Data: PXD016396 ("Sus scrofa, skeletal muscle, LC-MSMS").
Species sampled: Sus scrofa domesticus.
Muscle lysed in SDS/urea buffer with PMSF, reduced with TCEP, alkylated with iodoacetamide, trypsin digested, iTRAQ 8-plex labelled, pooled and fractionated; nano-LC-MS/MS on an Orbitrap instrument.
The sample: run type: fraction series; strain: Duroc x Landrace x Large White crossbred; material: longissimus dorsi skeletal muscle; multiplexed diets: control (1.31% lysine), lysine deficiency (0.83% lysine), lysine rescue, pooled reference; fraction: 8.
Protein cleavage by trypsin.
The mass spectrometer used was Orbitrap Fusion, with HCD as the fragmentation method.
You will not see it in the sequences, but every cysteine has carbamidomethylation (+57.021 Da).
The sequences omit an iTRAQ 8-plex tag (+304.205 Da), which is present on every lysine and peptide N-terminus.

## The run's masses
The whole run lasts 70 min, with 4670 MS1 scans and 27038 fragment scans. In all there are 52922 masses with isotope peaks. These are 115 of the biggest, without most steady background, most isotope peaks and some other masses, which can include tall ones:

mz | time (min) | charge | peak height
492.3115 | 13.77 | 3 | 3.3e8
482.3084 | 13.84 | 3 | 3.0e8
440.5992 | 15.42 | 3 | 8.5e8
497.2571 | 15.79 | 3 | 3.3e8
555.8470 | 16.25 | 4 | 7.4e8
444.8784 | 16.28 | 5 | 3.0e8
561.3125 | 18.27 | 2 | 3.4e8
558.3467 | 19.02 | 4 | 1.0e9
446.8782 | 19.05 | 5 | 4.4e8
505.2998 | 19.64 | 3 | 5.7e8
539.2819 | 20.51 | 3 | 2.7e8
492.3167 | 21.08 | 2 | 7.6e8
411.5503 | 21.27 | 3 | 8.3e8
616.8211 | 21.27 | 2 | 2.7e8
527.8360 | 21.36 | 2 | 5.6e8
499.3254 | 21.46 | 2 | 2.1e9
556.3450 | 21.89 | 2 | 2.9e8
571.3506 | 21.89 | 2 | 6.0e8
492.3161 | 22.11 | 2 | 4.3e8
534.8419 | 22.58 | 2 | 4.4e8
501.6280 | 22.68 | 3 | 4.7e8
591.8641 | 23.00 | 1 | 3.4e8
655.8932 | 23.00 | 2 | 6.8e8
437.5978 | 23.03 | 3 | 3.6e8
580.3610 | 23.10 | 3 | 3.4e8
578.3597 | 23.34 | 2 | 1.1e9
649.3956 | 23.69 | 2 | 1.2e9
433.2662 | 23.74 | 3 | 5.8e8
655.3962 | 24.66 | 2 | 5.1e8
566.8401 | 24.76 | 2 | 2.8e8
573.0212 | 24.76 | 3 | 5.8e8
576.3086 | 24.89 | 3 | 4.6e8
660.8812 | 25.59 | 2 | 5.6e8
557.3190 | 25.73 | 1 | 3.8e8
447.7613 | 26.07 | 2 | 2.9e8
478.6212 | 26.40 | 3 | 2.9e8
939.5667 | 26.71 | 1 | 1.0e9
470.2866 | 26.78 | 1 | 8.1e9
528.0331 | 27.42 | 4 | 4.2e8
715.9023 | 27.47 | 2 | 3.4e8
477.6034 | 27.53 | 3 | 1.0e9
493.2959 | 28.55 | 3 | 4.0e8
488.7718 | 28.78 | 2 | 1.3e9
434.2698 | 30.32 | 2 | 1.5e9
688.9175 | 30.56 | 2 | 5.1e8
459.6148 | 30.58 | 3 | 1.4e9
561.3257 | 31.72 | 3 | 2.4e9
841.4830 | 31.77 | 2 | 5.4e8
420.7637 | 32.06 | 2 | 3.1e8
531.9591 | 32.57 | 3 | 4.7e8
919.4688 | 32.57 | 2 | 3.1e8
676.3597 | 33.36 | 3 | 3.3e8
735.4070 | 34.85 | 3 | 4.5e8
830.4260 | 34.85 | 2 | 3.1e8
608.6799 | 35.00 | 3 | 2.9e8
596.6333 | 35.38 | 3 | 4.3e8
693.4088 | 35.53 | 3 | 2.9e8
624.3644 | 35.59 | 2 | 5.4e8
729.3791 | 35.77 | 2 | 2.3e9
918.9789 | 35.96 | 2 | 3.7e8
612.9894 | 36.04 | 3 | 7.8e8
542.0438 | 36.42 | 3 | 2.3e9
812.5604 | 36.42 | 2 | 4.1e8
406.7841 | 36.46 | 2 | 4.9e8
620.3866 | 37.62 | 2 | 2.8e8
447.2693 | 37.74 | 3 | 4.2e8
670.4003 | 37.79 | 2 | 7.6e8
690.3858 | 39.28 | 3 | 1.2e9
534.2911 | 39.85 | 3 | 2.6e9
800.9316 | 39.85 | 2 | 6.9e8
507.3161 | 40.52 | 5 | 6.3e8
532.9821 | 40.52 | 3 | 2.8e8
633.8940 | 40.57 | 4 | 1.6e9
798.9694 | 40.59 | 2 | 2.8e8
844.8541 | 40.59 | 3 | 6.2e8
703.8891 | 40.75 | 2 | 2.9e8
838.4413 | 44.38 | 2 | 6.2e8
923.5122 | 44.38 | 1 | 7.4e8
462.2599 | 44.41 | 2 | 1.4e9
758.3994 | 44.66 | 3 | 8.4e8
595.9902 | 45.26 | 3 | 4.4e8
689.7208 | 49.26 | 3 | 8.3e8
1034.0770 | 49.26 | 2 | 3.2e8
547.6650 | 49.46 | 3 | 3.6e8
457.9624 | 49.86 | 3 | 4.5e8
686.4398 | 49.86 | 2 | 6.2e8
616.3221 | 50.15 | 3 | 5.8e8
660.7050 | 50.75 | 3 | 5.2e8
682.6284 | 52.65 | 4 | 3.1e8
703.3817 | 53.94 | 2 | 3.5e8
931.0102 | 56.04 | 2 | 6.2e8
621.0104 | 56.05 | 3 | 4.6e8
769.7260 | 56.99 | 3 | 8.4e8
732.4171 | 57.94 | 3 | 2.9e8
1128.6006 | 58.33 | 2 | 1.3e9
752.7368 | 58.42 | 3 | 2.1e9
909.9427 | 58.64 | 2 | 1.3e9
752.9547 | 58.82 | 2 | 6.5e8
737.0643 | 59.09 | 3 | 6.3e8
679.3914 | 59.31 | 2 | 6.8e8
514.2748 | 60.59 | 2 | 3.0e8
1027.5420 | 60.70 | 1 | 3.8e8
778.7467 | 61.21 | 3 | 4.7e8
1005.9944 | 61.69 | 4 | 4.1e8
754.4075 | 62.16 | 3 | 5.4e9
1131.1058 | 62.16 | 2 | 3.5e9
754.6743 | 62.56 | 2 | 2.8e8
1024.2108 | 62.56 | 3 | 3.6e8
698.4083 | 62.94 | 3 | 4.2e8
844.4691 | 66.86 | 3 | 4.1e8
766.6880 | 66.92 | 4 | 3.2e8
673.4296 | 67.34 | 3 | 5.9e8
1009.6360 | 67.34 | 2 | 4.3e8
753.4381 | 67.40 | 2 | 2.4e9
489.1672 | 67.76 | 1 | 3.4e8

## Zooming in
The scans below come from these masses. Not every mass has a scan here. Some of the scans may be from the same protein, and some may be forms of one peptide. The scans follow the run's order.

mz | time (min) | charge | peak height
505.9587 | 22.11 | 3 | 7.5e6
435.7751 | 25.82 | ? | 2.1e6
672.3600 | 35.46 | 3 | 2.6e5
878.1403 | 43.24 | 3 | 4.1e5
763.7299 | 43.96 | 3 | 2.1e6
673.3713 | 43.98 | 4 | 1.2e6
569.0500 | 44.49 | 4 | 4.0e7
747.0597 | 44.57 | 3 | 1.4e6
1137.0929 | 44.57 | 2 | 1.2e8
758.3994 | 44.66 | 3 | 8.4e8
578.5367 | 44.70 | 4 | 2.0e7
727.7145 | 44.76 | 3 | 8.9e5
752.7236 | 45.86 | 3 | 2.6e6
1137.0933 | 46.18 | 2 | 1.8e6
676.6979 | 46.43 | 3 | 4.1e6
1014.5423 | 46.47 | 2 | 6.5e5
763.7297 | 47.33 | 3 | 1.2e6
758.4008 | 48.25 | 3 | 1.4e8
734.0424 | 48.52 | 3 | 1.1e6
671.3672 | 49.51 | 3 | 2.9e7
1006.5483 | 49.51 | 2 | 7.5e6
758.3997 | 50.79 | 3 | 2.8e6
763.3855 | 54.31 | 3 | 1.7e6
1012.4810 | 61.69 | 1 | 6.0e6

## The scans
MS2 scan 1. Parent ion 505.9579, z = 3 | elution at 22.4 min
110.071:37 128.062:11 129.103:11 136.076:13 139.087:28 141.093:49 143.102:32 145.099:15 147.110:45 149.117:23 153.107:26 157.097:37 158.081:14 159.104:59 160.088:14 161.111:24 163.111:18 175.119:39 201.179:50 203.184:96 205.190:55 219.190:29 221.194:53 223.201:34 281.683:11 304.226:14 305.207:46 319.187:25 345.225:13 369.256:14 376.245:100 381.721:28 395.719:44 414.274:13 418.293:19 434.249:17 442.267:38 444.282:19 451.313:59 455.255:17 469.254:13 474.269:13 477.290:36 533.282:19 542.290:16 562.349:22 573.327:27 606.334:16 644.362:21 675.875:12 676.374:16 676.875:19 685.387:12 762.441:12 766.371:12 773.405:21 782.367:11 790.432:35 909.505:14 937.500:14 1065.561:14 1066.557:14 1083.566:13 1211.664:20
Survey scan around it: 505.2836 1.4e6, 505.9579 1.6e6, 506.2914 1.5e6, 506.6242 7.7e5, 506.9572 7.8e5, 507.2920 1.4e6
Interpretation: REAEFQK [75%]
Fragment ions:
451.313 → y_1
790.432 → b_4
395.719 → b_4(2+)
937.500 → b_5
469.254 → b_5(2+)
1065.561 → b_6
533.282 → b_6(2+)
562.349 → y_2-17
909.505 → y_5-17
455.255 → y_5-17(2+)
573.327 → b_2-17
644.362 → b_3-17
773.405 → b_4-17
762.441 → a_4
1066.557 → b_6 iso1

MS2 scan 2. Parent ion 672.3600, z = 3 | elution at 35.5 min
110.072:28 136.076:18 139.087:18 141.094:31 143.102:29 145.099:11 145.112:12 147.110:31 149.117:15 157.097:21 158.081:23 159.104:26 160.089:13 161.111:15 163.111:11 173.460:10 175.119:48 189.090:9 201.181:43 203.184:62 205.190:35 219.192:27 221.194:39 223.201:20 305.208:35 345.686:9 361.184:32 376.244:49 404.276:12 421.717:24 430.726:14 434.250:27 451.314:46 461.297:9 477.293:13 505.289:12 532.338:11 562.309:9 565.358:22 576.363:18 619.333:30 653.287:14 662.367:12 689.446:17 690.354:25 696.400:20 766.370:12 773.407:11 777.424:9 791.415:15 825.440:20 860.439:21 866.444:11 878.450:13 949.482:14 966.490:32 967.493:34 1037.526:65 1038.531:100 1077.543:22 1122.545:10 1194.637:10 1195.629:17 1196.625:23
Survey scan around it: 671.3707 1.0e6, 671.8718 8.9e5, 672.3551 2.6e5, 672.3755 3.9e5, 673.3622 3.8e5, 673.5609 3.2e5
Interpretation: EAGGATSAQIEMNK [99%]
Fragment ions:
451.314 → y_1
565.358 → y_2
696.400 → y_3
825.440 → y_4
434.250 → b_1
505.289 → b_2
562.309 → b_3
619.333 → b_4
791.415 → b_6
878.450 → b_7
949.482 → b_8
1077.543 → b_9
690.354 → y_10-17(2+)
773.407 → b_6-18
860.439 → b_7-18
477.293 → a_2

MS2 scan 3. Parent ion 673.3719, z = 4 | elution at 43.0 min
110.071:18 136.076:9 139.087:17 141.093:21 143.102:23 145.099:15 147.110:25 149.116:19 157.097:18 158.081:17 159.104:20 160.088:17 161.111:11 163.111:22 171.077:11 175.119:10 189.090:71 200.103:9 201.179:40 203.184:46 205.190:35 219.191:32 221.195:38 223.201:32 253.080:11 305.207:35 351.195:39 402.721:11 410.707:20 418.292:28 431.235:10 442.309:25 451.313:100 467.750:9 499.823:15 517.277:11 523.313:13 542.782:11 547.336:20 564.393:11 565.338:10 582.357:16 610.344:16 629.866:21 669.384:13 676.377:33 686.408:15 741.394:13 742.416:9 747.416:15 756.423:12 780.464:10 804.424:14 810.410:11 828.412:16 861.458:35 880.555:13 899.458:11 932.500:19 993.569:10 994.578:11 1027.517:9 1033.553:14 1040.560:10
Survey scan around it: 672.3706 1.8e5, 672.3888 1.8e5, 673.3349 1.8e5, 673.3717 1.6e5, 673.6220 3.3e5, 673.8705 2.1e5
Interpretation: LEEAGGATSAQIEMN(+0.98)KK [95%]
Fragment ions:
451.313 → y_1
442.309 → y_2(2+)
499.823 → y_3(2+)
565.338 → y_4(2+)
629.866 → y_5(2+)
686.408 → y_6(2+)
418.292 → b_1
547.336 → b_2
676.377 → b_3
747.416 → b_4
804.424 → b_5
861.458 → b_6
932.500 → b_7
1033.553 → b_8

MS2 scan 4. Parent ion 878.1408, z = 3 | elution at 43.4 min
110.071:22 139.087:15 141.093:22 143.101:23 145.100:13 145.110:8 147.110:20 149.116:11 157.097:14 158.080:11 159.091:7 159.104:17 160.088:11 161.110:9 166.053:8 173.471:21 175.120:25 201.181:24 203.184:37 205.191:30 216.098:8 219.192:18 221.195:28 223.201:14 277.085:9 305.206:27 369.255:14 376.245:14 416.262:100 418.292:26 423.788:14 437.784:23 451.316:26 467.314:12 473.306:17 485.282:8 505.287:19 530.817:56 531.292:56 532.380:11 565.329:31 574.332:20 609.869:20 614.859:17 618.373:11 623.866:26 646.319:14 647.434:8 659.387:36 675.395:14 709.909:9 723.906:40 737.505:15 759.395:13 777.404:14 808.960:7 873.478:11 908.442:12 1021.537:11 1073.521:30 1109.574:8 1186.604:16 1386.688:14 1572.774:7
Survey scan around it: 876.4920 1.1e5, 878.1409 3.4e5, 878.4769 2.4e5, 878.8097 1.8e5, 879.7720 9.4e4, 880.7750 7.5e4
Interpretation: KHADSVAELGEQIDN(+0.98)LQR [98%]
Fragment ions:
175.120 → y_1
416.262 → y_3
531.292 → y_4
646.319 → y_5
759.395 → y_6
1073.521 → y_9
1186.604 → y_10
1386.688 → y_12
1572.774 → y_14
737.505 → b_1
369.255 → b_1(2+)
437.784 → b_2(2+)
473.306 → b_3(2+)
530.817 → b_4(2+)
574.332 → b_5(2+)
623.866 → b_6(2+)
659.387 → b_7(2+)
723.906 → b_8(2+)
808.960 → b_10(2+)
873.478 → b_11(2+)
565.329 → b_5-18(2+)
614.859 → b_6-18(2+)
110.071 → imm. H

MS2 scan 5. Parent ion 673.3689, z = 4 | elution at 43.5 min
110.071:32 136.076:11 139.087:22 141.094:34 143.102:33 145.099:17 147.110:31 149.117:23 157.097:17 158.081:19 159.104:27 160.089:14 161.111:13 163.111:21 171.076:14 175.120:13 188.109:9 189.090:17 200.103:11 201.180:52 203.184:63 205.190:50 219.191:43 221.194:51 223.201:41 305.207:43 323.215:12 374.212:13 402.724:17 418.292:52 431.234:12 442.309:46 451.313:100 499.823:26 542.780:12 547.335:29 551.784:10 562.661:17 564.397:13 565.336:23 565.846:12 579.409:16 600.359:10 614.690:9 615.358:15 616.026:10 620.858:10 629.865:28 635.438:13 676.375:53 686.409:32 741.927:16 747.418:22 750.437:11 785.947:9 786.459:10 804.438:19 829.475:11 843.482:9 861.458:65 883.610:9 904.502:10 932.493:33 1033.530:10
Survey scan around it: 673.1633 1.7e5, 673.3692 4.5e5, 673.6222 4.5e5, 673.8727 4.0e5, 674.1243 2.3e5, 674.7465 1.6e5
The same precursor as scan 3 and at about the same time. Shared peaks include scan 3's b_7, b_8, y_1, y_2(2+), y_3(2+), y_4(2+), y_5(2+) and y_6(2+).
Interpretation: LEEAGGATSAQIEMN(+0.98)KK [99%]
Fragment ions:
451.313 → y_1
883.610 → y_2
442.309 → y_2(2+)
499.823 → y_3(2+)
565.336 → y_4(2+)
629.865 → y_5(2+)
686.409 → y_6(2+)
750.437 → y_7(2+)
785.947 → y_8(2+)
829.475 → y_9(2+)
418.292 → b_1
547.335 → b_2
676.375 → b_3
747.418 → b_4
804.438 → b_5
861.458 → b_6
932.493 → b_7
1033.530 → b_8
620.858 → y_5-18(2+)
741.927 → y_7-17(2+)
904.502 → a_7

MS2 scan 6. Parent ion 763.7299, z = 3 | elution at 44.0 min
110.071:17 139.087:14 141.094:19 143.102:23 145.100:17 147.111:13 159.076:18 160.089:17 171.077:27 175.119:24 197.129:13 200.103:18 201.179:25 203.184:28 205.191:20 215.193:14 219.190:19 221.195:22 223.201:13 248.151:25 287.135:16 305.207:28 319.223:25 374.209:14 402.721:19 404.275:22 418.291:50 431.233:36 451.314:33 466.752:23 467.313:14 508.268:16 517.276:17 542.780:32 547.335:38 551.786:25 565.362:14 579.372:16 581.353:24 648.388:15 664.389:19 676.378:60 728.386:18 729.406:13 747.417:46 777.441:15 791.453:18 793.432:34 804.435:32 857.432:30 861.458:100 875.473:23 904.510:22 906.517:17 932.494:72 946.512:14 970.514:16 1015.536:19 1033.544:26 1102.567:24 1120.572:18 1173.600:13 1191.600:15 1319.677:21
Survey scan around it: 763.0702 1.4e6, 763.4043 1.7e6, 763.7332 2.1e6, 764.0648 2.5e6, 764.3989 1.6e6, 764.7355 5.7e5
Against scan 2, the neutral mass is about 274.11 Da heavier. The peaks in common include scan 2's y_1 and y_2. Shifted by that mass: that scan's y_3 to 970.514 (y_5 here).
Interpretation: LEEAGGATSAQIEM(+31.99)NK [90%]
Fragment ions:
451.314 → y_1
565.362 → y_2
728.386 → y_3
857.432 → y_4
970.514 → y_5
418.291 → b_1
547.335 → b_2
676.378 → b_3
747.417 → b_4
804.435 → b_5
861.458 → b_6
932.494 → b_7
1033.544 → b_8
1120.572 → b_9
1191.600 → b_10
1319.677 → b_11
729.406 → b_4-18
1015.536 → b_8-18
1102.567 → b_9-18
1173.600 → b_10-18
648.388 → a_3
159.076 → SA internal
200.103 → AQ internal
287.135 → SAQ internal

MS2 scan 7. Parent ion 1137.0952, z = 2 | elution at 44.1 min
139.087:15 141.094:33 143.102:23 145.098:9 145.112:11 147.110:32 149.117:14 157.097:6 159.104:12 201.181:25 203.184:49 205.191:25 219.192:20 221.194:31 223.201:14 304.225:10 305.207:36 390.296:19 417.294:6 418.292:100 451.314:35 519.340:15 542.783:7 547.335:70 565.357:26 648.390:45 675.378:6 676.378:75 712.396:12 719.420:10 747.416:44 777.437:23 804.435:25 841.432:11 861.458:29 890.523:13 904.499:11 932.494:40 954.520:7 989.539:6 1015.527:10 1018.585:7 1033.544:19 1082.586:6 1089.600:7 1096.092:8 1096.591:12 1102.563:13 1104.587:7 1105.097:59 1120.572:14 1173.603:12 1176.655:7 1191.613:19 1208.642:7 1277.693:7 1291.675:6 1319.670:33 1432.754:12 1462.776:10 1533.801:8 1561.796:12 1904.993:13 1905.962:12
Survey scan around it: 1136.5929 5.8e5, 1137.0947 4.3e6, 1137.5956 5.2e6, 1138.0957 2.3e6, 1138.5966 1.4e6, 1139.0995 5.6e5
Against scan 6, this peptide measures about 15.99 Da lighter. Recurring here: scan 6's b_6, b_7, b_8, b_9, b_10, b_11, y_1 and y_2. Moved by the same mass: scan 6's y_3 to 712.396, y_4 to 841.432, y_5 to 954.520.
Interpretation: LEEAGGATSAQIEM(+15.99)NK [99%]
Fragment ions:
451.314 → y_1
565.357 → y_2
712.396 → y_3
841.432 → y_4
954.520 → y_5
1082.586 → y_6
418.292 → b_1
547.335 → b_2
676.378 → b_3
747.416 → b_4
804.435 → b_5
861.458 → b_6
932.494 → b_7
1033.544 → b_8
1120.572 → b_9
1191.613 → b_10
1319.670 → b_11
1432.754 → b_12
1561.796 → b_13
777.437 → y_4-64
890.523 → y_5-64
1018.585 → y_6-64
1176.655 → y_8-64
1277.693 → y_9-64
1462.776 → y_12-64
1015.527 → b_8-18
1102.563 → b_9-18
1173.603 → b_10-18
390.296 → a_1
519.340 → a_2
648.390 → a_3
719.420 → a_4
904.499 → a_7
1291.675 → a_11
1533.801 → a_13
1105.097 → prec-64(2+)

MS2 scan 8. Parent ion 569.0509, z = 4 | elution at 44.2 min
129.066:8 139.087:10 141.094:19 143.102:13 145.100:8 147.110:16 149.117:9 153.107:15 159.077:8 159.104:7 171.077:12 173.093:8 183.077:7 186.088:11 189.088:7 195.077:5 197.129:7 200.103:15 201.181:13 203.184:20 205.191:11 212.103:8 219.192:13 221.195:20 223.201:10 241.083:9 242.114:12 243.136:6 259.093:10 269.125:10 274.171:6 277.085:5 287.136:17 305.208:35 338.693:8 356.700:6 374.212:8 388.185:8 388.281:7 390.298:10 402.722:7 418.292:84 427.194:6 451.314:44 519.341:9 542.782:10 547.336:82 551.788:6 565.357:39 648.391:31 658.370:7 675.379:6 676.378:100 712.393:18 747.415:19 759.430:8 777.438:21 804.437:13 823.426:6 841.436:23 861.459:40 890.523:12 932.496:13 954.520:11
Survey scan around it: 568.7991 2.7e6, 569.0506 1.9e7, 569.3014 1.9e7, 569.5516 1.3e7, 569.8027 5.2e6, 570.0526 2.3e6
Same neutral mass as scan 7, at another charge and at about the same time. Shared peaks include that scan's b_5, b_6, b_7, y_1, y_2, y_3, y_4 and y_5.
Interpretation: LEEAGGATSAQIEM(+15.99)NK [99%]
Fragment ions:
451.314 → y_1
565.357 → y_2
712.393 → y_3
356.700 → y_3(2+)
841.436 → y_4
954.520 → y_5
418.292 → b_1
547.336 → b_2
676.378 → b_3
747.415 → b_4
804.437 → b_5
861.459 → b_6
932.496 → b_7
648.391 → y_3-64
777.438 → y_4-64
823.426 → y_4-18
890.523 → y_5-64
658.370 → b_3-18
390.298 → a_1
519.341 → a_2
129.066 → AG internal
159.077 → SA internal
171.077 → TS-18 internal
173.093 → AT internal
186.088 → AGG internal
189.088 → TS internal
200.103 → AQ internal
241.083 → EE-18 internal
259.093 → EE internal
269.125 → SAQ-18 internal
277.085 → EM(+15.99) internal
287.136 → SAQ internal

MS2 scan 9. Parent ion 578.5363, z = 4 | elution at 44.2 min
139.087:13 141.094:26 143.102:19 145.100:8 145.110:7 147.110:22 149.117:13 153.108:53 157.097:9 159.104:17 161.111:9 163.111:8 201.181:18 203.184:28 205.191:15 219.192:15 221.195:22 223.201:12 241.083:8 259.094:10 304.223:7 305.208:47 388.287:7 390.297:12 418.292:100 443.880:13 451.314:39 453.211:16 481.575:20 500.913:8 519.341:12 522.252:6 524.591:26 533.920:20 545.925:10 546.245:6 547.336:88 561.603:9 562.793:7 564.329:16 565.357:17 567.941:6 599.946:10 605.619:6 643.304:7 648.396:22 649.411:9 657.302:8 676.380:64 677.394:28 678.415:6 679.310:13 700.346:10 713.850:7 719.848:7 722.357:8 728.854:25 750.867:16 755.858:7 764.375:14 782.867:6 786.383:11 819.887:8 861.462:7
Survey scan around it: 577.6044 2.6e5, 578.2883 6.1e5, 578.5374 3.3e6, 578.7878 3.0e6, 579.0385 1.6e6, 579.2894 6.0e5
Interpretation: LEEAGGATSAQIEM(+15.99)NK and a calcium ion in place of two protons (+37.947 Da), position not fixed by the fragments [40%]
Fragment ions:
451.314 → y_1
565.357 → y_2
782.867 → y_12(2+)
418.292 → b_1
547.336 → b_2
676.380 → b_3
861.462 → b_6
750.867 → y_12-64(2+)
390.297 → a_1
519.341 → a_2
648.396 → a_3

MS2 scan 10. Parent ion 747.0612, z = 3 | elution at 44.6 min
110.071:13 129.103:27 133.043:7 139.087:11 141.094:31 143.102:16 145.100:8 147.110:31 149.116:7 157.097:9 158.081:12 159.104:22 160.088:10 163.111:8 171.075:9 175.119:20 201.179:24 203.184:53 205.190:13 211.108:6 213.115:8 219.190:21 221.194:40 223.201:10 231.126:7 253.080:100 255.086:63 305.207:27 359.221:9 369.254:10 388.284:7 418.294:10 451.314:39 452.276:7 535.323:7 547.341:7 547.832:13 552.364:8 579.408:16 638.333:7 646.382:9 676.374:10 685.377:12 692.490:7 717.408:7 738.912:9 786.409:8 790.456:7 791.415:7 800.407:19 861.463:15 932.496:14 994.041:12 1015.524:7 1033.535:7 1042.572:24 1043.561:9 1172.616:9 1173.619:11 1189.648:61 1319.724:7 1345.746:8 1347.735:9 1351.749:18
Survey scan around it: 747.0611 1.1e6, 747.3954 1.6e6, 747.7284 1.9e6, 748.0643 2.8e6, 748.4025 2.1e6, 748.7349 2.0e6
Interpretation: LEEAGGATS(-18.01)AQIEMNK [20%] / LEEAGGATSAQIE(-18.01)MNK [15%]
Localization is not certain.
Fragment ions under the best match:
451.314 → y_1
418.294 → b_1
547.341 → b_2
676.374 → b_3
861.463 → b_6
932.496 → b_7
1033.535 → b_8
1173.619 → b_10
1015.524 → b_8-18

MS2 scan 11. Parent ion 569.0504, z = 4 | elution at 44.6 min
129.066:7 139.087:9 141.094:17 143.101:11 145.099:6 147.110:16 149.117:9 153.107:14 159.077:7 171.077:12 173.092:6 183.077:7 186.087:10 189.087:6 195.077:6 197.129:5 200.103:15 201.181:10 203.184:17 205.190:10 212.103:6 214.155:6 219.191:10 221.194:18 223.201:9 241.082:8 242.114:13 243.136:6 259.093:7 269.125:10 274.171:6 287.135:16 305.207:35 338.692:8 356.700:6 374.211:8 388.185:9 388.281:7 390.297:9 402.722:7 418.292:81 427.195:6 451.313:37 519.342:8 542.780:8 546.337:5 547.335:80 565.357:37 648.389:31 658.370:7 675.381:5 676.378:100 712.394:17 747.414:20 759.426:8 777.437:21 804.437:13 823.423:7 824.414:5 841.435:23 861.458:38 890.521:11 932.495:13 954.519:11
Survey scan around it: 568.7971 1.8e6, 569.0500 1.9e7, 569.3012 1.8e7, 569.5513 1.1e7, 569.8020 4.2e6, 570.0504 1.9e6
The same precursor as scan 8 and at about the same time. Recurring here: scan 8's b_6, b_7, y_1, y_2, y_3, y_3(2+), y_4 and y_5.
Interpretation: LEEAGGATSAQIEM(+15.99)NK [99%]
Fragment ions:
451.313 → y_1
565.357 → y_2
712.394 → y_3
356.700 → y_3(2+)
841.435 → y_4
954.519 → y_5
418.292 → b_1
547.335 → b_2
676.378 → b_3
747.414 → b_4
804.437 → b_5
861.458 → b_6
932.495 → b_7
777.437 → y_4-64
823.423 → y_4-18
824.414 → y_4-17
890.521 → y_5-64
658.370 → b_3-18
390.297 → a_1
519.342 → a_2
648.389 → a_3
129.066 → AG internal
159.077 → SA internal
171.077 → TS-18 internal
173.092 → AT internal
186.087 → AGG internal
189.087 → TS internal
200.103 → AQ internal
241.082 → EE-18 internal
259.093 → EE internal
269.125 → SAQ-18 internal
287.135 → SAQ internal

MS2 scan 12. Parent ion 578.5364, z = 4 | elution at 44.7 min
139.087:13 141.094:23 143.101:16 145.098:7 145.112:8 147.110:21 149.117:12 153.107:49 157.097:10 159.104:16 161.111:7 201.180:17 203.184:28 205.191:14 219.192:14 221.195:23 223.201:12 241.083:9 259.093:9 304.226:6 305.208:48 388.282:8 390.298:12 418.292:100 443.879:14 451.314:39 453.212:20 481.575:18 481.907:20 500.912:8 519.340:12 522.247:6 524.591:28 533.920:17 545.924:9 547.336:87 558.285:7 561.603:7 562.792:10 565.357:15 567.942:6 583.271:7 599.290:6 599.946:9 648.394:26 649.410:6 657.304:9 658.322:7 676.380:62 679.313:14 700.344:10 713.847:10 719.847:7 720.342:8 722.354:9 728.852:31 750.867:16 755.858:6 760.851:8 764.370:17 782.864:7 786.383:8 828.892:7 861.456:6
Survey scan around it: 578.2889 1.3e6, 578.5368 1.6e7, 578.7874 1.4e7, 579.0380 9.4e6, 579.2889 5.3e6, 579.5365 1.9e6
Interpretation: LEEAGGATSAQIEM(+15.99)NK, carrying a calcium ion in place of two protons (+37.947 Da) at an undetermined site [40%]
Fragment ions:
451.314 → y_1
565.357 → y_2
782.864 → y_12(2+)
418.292 → b_1
547.336 → b_2
676.380 → b_3
861.456 → b_6
750.867 → y_12-64(2+)
390.298 → a_1
519.340 → a_2
648.394 → a_3

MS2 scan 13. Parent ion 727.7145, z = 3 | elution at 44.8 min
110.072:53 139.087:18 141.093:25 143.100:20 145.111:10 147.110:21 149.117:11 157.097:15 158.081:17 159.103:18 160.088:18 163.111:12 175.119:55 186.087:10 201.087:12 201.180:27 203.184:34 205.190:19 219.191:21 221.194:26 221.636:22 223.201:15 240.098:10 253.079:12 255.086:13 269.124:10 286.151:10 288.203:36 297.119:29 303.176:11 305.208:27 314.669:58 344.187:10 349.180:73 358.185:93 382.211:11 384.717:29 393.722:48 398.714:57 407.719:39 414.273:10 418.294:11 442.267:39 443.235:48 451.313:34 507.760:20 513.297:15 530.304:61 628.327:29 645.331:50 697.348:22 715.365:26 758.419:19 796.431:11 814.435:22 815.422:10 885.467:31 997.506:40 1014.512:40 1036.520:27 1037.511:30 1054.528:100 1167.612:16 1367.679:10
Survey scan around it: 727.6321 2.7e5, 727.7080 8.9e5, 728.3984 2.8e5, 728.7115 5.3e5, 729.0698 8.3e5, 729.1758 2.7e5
Interpretation: HADSVAELGE(-18.01)QIDNLQR [85%]
Fragment ions:
175.119 → y_1
303.176 → y_2
530.304 → y_4
645.331 → y_5
758.419 → y_6
997.506 → y_8
1054.528 → y_9
1167.612 → y_10
1367.679 → y_12
442.267 → b_1
221.636 → b_1(2+)
628.327 → b_3
314.669 → b_3(2+)
715.365 → b_4
358.185 → b_4(2+)
814.435 → b_5
407.719 → b_5(2+)
885.467 → b_6
443.235 → b_6(2+)
1014.512 → b_7
507.760 → b_7(2+)
286.151 → y_2-17
1036.520 → y_9-18
1037.511 → y_9-17
697.348 → b_4-18
349.180 → b_4-18(2+)
796.431 → b_5-18
398.714 → b_5-18(2+)
414.273 → a_1
201.087 → AE internal
240.098 → E(-18.01)Q internal
297.119 → GE(-18.01)Q internal
110.072 → imm. H

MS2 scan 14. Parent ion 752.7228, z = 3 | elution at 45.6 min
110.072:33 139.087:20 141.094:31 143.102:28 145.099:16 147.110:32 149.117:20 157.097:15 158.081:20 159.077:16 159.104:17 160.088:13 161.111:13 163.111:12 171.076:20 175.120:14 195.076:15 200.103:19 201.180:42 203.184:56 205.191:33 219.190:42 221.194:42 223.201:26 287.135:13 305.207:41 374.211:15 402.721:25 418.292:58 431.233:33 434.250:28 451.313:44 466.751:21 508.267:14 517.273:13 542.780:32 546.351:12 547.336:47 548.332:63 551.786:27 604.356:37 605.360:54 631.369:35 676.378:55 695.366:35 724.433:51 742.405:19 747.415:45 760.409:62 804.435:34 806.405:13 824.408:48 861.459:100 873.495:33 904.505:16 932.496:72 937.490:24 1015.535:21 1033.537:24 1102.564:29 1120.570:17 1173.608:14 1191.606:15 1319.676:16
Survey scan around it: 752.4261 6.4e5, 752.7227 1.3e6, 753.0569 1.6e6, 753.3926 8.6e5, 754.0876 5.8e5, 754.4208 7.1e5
Compared with scan 11, this peptide measures about 17.03 Da lighter. Shared peaks include that scan's b_1, b_2, b_3, b_4, b_5, b_6, b_7 and y_1. Shifted by that mass: scan 11's y_2 to 548.332, y_3 to 695.366, y_4 to 824.408, y_5 to 937.490.
Interpretation: LEEAGGATSAQIEM(+15.99)N(-17.03)K [75%]
Fragment ions:
451.313 → y_1
548.332 → y_2
695.366 → y_3
824.408 → y_4
937.490 → y_5
418.292 → b_1
547.336 → b_2
676.378 → b_3
747.415 → b_4
804.435 → b_5
861.459 → b_6
932.496 → b_7
1033.537 → b_8
1120.570 → b_9
1191.606 → b_10
1319.676 → b_11
631.369 → y_3-64
760.409 → y_4-64
806.405 → y_4-18
873.495 → y_5-64
1015.535 → b_8-18
1102.564 → b_9-18
1173.608 → b_10-18
287.135 → SAQ internal

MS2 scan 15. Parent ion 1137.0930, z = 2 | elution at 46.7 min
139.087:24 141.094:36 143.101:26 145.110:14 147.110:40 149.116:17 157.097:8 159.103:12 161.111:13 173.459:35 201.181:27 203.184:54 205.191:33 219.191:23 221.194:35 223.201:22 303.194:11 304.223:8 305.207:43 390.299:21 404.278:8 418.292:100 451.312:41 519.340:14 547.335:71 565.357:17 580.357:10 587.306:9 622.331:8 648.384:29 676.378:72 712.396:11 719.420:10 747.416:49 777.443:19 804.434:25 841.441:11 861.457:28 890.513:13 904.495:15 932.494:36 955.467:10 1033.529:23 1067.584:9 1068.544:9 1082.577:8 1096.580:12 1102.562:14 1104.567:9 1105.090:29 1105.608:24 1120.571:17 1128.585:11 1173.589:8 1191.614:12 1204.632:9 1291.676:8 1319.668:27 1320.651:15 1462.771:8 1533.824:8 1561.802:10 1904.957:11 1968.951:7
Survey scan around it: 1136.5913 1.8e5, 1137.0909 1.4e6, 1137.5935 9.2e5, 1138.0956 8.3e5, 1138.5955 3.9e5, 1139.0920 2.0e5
The same neutral mass as scan 11, at another charge, but 2 min later. Shared peaks include scan 11's b_4, b_5, b_6, b_7, y_1, y_2, y_3 and y_4.
Interpretation: LEEAGGATSAQIEM(+15.99)NK [99%]
Fragment ions:
451.312 → y_1
565.357 → y_2
712.396 → y_3
841.441 → y_4
1082.577 → y_6
418.292 → b_1
547.335 → b_2
676.378 → b_3
747.416 → b_4
804.434 → b_5
861.457 → b_6
932.494 → b_7
1033.529 → b_8
1120.571 → b_9
1191.614 → b_10
1319.668 → b_11
1561.802 → b_13
1462.771 → y_12-64
1102.562 → b_9-18
1173.589 → b_10-18
390.299 → a_1
519.340 → a_2
648.384 → a_3
719.420 → a_4
904.495 → a_7
1291.676 → a_11
1105.090 → prec-64(2+)
1128.585 → prec-17(2+)

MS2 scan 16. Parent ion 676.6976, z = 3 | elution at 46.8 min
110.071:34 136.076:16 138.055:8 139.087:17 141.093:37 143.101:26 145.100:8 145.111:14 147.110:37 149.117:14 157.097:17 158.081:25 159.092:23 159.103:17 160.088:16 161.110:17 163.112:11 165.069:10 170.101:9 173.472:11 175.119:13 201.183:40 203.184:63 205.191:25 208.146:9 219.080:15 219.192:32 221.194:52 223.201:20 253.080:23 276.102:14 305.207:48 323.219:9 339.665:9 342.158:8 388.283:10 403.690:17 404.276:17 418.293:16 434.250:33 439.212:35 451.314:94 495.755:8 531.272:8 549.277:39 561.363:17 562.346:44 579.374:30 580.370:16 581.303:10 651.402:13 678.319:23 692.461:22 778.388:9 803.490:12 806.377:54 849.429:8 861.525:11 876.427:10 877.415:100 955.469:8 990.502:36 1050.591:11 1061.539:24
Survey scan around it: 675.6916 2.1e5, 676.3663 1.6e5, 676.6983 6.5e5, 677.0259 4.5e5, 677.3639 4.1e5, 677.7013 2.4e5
Interpretation: EDEQALAM(+15.99)QLQK [99%]
Fragment ions:
451.314 → y_1
579.374 → y_2
692.461 → y_3
434.250 → b_1
549.277 → b_2
678.319 → b_3
806.377 → b_4
877.415 → b_5
990.502 → b_6
1061.539 → b_7
561.363 → y_2-18
562.346 → y_2-17
803.490 → y_4-17
531.272 → b_2-18
778.388 → a_4

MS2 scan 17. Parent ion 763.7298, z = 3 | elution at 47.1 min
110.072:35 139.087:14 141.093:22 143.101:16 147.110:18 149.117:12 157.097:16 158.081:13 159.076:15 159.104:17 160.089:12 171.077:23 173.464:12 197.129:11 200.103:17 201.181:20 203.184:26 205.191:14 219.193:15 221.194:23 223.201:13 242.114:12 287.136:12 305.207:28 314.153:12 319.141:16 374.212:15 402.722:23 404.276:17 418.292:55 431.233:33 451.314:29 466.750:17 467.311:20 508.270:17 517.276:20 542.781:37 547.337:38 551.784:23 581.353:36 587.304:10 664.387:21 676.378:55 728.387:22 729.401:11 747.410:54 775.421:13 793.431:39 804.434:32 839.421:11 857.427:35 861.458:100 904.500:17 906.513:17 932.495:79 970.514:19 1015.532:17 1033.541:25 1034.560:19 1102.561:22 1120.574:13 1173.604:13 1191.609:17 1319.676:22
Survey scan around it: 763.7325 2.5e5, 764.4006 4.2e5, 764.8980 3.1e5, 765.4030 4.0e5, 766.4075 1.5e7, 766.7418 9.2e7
Same precursor as scan 6, but 3 min later. Shared peaks include scan 6's b_8, b_9, b_10, b_11, y_1, y_3, y_4 and y_5.
Interpretation: LEEAGGATSAQIEM(+31.99)NK [90%]
Fragment ions:
451.314 → y_1
728.387 → y_3
857.427 → y_4
970.514 → y_5
418.292 → b_1
547.337 → b_2
676.378 → b_3
747.410 → b_4
804.434 → b_5
861.458 → b_6
932.495 → b_7
1033.541 → b_8
1120.574 → b_9
1191.609 → b_10
1319.676 → b_11
839.421 → y_4-18
729.401 → b_4-18
1015.532 → b_8-18
1102.561 → b_9-18
1173.604 → b_10-18
904.500 → a_7
159.076 → SA internal
200.103 → AQ internal

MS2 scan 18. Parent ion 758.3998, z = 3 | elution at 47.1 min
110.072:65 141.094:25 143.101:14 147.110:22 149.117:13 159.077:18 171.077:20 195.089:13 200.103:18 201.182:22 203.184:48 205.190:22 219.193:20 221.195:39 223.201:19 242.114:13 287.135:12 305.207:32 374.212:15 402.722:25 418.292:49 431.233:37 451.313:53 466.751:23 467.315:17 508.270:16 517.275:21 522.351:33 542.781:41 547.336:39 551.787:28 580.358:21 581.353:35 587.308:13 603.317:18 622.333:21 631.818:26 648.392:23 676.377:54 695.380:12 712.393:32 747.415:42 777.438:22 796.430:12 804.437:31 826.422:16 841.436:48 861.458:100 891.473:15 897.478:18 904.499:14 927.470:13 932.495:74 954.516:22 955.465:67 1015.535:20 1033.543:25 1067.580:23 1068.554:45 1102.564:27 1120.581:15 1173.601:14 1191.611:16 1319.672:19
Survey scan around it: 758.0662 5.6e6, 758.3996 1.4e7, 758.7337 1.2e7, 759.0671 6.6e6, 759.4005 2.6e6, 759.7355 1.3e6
The same neutral mass as scan 7, in a different charge state, but 3 min later. The peaks in common include scan 7's b_8, b_9, b_10, b_11, y_1, y_3, y_4 and y_5.
Interpretation: LEEAGGATSAQIEM(+15.99)NK [99%]
Fragment ions:
451.313 → y_1
712.393 → y_3
841.436 → y_4
954.516 → y_5
418.292 → b_1
547.336 → b_2
676.377 → b_3
747.415 → b_4
804.437 → b_5
861.458 → b_6
932.495 → b_7
1033.543 → b_8
1120.581 → b_9
1191.611 → b_10
1319.672 → b_11
648.392 → y_3-64
777.438 → y_4-64
1015.535 → b_8-18
1102.564 → b_9-18
1173.601 → b_10-18
904.499 → a_7
159.077 → SA internal
200.103 → AQ internal
287.135 → SAQ internal

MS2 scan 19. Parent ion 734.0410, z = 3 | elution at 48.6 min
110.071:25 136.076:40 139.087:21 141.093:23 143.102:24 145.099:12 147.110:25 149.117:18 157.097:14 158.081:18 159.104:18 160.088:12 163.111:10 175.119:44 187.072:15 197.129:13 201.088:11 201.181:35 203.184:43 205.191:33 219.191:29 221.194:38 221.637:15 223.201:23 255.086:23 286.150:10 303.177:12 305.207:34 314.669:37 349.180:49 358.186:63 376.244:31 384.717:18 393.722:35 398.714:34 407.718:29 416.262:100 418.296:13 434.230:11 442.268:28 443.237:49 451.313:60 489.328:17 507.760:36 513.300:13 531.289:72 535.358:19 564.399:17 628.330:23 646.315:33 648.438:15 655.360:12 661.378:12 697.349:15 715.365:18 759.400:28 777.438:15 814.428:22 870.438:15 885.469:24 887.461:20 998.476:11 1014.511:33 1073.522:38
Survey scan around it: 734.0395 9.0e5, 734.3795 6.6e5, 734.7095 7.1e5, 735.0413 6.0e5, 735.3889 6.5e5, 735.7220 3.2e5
Relative to scan 4, the neutral mass is about 432.30 Da lighter. The peaks in common include that scan's y_1, y_3, y_4, y_5, y_6 and y_9. Moved by the same mass, divided by the ion's charge: scan 4's b_2(2+) to 221.637 (b_1(2+) here), b_4(2+) to 314.669 (b_3(2+) here), b_5(2+) to 358.186 (b_4(2+) here), b_6(2+) to 407.718 (b_5(2+) here), b_7(2+) to 443.237 (b_6(2+) here).
Interpretation: HADSVAELGEQIDN(+0.98)LQR [99%]
Fragment ions:
175.119 → y_1
303.177 → y_2
416.262 → y_3
531.289 → y_4
646.315 → y_5
759.400 → y_6
887.461 → y_7
1073.522 → y_9
442.268 → b_1
221.637 → b_1(2+)
513.300 → b_2
628.330 → b_3
314.669 → b_3(2+)
715.365 → b_4
358.186 → b_4(2+)
814.428 → b_5
407.718 → b_5(2+)
885.469 → b_6
443.237 → b_6(2+)
1014.511 → b_7
507.760 → b_7(2+)
286.150 → y_2-17
870.438 → y_7-17
998.476 → y_8-18
697.349 → b_4-18
349.180 → b_4-18(2+)
398.714 → b_5-18(2+)
434.230 → b_6-18(2+)
187.072 → AD internal
201.088 → AE internal
110.071 → imm. H

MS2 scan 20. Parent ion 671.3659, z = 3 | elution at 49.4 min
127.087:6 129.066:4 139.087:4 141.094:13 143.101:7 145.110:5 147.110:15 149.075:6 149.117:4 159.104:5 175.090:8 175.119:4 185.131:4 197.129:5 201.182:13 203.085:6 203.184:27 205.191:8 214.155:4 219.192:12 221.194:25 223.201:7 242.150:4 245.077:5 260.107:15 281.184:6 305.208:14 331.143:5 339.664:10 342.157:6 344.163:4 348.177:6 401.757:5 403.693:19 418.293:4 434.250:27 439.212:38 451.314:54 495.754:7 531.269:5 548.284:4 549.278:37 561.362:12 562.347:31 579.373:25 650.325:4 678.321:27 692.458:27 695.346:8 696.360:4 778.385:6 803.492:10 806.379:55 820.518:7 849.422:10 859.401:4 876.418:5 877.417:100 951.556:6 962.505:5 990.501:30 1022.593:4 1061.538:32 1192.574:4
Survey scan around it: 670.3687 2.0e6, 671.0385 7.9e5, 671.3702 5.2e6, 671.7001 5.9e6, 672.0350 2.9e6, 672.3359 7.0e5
Against scan 16, the neutral mass is about 16.00 Da lighter. Recurring here: scan 16's b_3, b_4, b_5, b_6, b_7, y_1, y_2 and y_3.
Interpretation: EDEQALAMQLQK [99%]
Fragment ions:
451.314 → y_1
579.373 → y_2
692.458 → y_3
820.518 → y_4
951.556 → y_5
1022.593 → y_6
434.250 → b_1
549.278 → b_2
678.321 → b_3
806.379 → b_4
877.417 → b_5
990.501 → b_6
1061.538 → b_7
1192.574 → b_8
561.362 → y_2-18
562.347 → y_2-17
803.492 → y_4-17
531.269 → b_2-18
859.401 → b_5-18
650.325 → a_3
778.385 → a_4
849.422 → a_5
962.505 → a_6
175.090 → AM-28 internal
203.085 → AM internal
214.155 → QL-28 internal
242.150 → QL internal
245.077 → DE internal
260.107 → MQ internal
331.143 → AMQ internal

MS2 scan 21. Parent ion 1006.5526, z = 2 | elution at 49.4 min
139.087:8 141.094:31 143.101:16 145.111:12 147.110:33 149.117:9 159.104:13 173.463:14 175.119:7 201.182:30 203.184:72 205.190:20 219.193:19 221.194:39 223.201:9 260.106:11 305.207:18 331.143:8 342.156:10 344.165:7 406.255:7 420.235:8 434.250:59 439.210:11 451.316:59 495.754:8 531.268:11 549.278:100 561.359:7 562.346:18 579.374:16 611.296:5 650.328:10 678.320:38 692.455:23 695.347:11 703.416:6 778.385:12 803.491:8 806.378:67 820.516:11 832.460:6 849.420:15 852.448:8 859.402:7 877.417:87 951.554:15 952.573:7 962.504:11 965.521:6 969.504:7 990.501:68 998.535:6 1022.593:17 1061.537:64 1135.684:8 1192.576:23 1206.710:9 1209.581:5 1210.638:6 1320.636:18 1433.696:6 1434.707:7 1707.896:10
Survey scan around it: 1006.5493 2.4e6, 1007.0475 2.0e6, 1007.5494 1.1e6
The same neutral mass as scan 20, in a different charge state and at about the same time. Shared peaks include scan 20's b_7, b_8, y_1, y_2, y_3, y_4, y_5 and y_6.
Interpretation: EDEQALAMQLQK [99%]
Fragment ions:
451.316 → y_1
579.374 → y_2
692.455 → y_3
820.516 → y_4
951.554 → y_5
1022.593 → y_6
1135.684 → y_7
1206.710 → y_8
434.250 → b_1
549.278 → b_2
678.320 → b_3
806.378 → b_4
877.417 → b_5
990.501 → b_6
1061.537 → b_7
1192.576 → b_8
1320.636 → b_9
561.359 → y_2-18
562.346 → y_2-17
803.491 → y_4-17
531.268 → b_2-18
859.402 → b_5-18
406.255 → a_1
650.328 → a_3
778.385 → a_4
849.420 → a_5
962.504 → a_6
260.106 → MQ internal
331.143 → AMQ internal

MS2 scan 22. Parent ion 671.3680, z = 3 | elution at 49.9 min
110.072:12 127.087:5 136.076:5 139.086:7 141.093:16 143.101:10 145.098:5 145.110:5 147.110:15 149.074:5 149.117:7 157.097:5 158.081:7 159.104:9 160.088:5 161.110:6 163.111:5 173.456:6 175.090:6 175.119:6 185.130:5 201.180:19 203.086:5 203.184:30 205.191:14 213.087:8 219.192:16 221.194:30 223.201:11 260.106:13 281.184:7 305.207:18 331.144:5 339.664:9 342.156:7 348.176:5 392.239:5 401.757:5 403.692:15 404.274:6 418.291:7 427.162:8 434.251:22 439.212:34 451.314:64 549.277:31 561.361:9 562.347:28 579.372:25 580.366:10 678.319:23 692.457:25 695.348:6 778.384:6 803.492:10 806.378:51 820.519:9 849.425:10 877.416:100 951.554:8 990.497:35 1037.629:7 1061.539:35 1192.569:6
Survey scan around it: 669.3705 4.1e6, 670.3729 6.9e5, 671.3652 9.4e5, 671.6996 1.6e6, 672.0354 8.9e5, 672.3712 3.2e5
The same precursor as scan 20 and at about the same time. The peaks in common include that scan's b_6, b_7, b_8, y_1, y_2, y_3, y_4 and y_5.
Interpretation: EDEQALAMQLQK [99%]
Fragment ions:
451.314 → y_1
579.372 → y_2
692.457 → y_3
820.519 → y_4
951.554 → y_5
434.251 → b_1
549.277 → b_2
678.319 → b_3
806.378 → b_4
877.416 → b_5
990.497 → b_6
1061.539 → b_7
1192.569 → b_8
561.361 → y_2-18
562.347 → y_2-17
803.492 → y_4-17
778.384 → a_4
849.425 → a_5
175.090 → AM-28 internal
203.086 → AM internal
260.106 → MQ internal

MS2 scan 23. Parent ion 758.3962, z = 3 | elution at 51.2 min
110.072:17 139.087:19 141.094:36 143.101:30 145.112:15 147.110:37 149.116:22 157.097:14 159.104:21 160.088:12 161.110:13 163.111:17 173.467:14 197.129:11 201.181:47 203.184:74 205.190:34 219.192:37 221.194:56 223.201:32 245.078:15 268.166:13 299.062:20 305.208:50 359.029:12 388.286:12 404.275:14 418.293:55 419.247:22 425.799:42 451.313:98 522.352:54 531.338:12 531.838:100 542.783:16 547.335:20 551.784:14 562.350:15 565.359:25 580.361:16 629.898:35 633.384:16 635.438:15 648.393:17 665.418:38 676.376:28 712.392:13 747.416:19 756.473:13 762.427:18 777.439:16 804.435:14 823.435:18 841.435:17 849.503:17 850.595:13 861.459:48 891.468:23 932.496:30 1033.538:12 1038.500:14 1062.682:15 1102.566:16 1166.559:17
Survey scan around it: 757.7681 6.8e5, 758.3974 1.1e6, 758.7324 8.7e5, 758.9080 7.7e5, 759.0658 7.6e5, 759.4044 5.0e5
The same neutral mass as scan 15, at another charge, but 5 min later. Recurring here: that scan's b_5, b_6, b_7, b_8, y_1, y_2, y_3 and y_4.
Interpretation: LEEAGGATSAQIEM(+15.99)NK [99%]
Fragment ions:
451.313 → y_1
565.359 → y_2
712.392 → y_3
841.435 → y_4
418.293 → b_1
547.335 → b_2
676.376 → b_3
747.416 → b_4
804.435 → b_5
861.459 → b_6
932.496 → b_7
1033.538 → b_8
648.393 → y_3-64
777.439 → y_4-64
823.435 → y_4-18
1102.566 → b_9-18

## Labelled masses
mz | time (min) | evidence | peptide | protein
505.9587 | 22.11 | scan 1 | REAEFQK (uncertain) | MYH1 (or a close relative), if the peptide is right
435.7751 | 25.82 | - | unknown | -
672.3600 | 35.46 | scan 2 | EAGGATSAQIEMNK | MYH1 (or a close relative)
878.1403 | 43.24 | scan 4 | KHADSVAELGEQIDN(+0.98)LQR | MYH1 (or a close relative)
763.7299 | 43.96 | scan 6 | LEEAGGATSAQIEM(+31.99)NK | MYH1 (or a close relative)
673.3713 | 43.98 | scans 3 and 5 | LEEAGGATSAQIEMN(+0.98)KK | MYH1 (or a close relative)
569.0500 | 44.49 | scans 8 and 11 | LEEAGGATSAQIEM(+15.99)NK | MYH1 (or a close relative)
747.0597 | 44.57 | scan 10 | LEEAGGATS(-18.01)AQIEMNK (only a guess) | MYH1 (or a close relative), if the peptide is right
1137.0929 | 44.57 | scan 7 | LEEAGGATSAQIEM(+15.99)NK | MYH1 (or a close relative)
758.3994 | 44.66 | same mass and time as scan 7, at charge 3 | LEEAGGATSAQIEM(+15.99)NK | MYH1 (or a close relative)
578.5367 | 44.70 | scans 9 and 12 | LEEAGGATSAQIEM(+15.99)NK, carrying a calcium ion in place of two protons (+37.947 Da) at an undetermined site (only a guess) | MYH1 (or a close relative), if the peptide is right
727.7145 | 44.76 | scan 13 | HADSVAELGE(-18.01)QIDNLQR | MYH1 (or a close relative)
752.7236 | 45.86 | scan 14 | LEEAGGATSAQIEM(+15.99)N(-17.03)K (uncertain) | MYH1 (or a close relative), if the peptide is right
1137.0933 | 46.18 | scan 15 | LEEAGGATSAQIEM(+15.99)NK | MYH1 (or a close relative)
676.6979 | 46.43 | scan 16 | EDEQALAM(+15.99)QLQK | MYH1 (or a close relative)
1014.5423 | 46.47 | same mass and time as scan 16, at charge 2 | EDEQALAM(+15.99)QLQK | MYH1 (or a close relative)
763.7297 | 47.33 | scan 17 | LEEAGGATSAQIEM(+31.99)NK | MYH1 (or a close relative)
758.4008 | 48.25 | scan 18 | LEEAGGATSAQIEM(+15.99)NK | MYH1 (or a close relative)
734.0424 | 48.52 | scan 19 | HADSVAELGEQIDN(+0.98)LQR | MYH1 (or a close relative)
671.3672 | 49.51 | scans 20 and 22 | EDEQALAMQLQK | MYH1 (or a close relative)
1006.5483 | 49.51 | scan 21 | EDEQALAMQLQK | MYH1 (or a close relative)
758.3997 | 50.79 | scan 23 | LEEAGGATSAQIEM(+15.99)NK | MYH1 (or a close relative)
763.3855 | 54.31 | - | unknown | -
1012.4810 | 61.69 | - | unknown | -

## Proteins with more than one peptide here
- Scans 2, 3, 4, 5, 6, 7, 8, 11, 13, 15, 16, 17, 18, 19, 20, 21, 22 and 23: 6 peptides of Myosin-1 (MYH1, Q9TV61). These scans cover residues 1099-1110, 1154-1170 and 1199-1216 of its 1939 residues. Each could also come from a close relative. Scans 1, 9, 10, 12 and 14 may belong here too.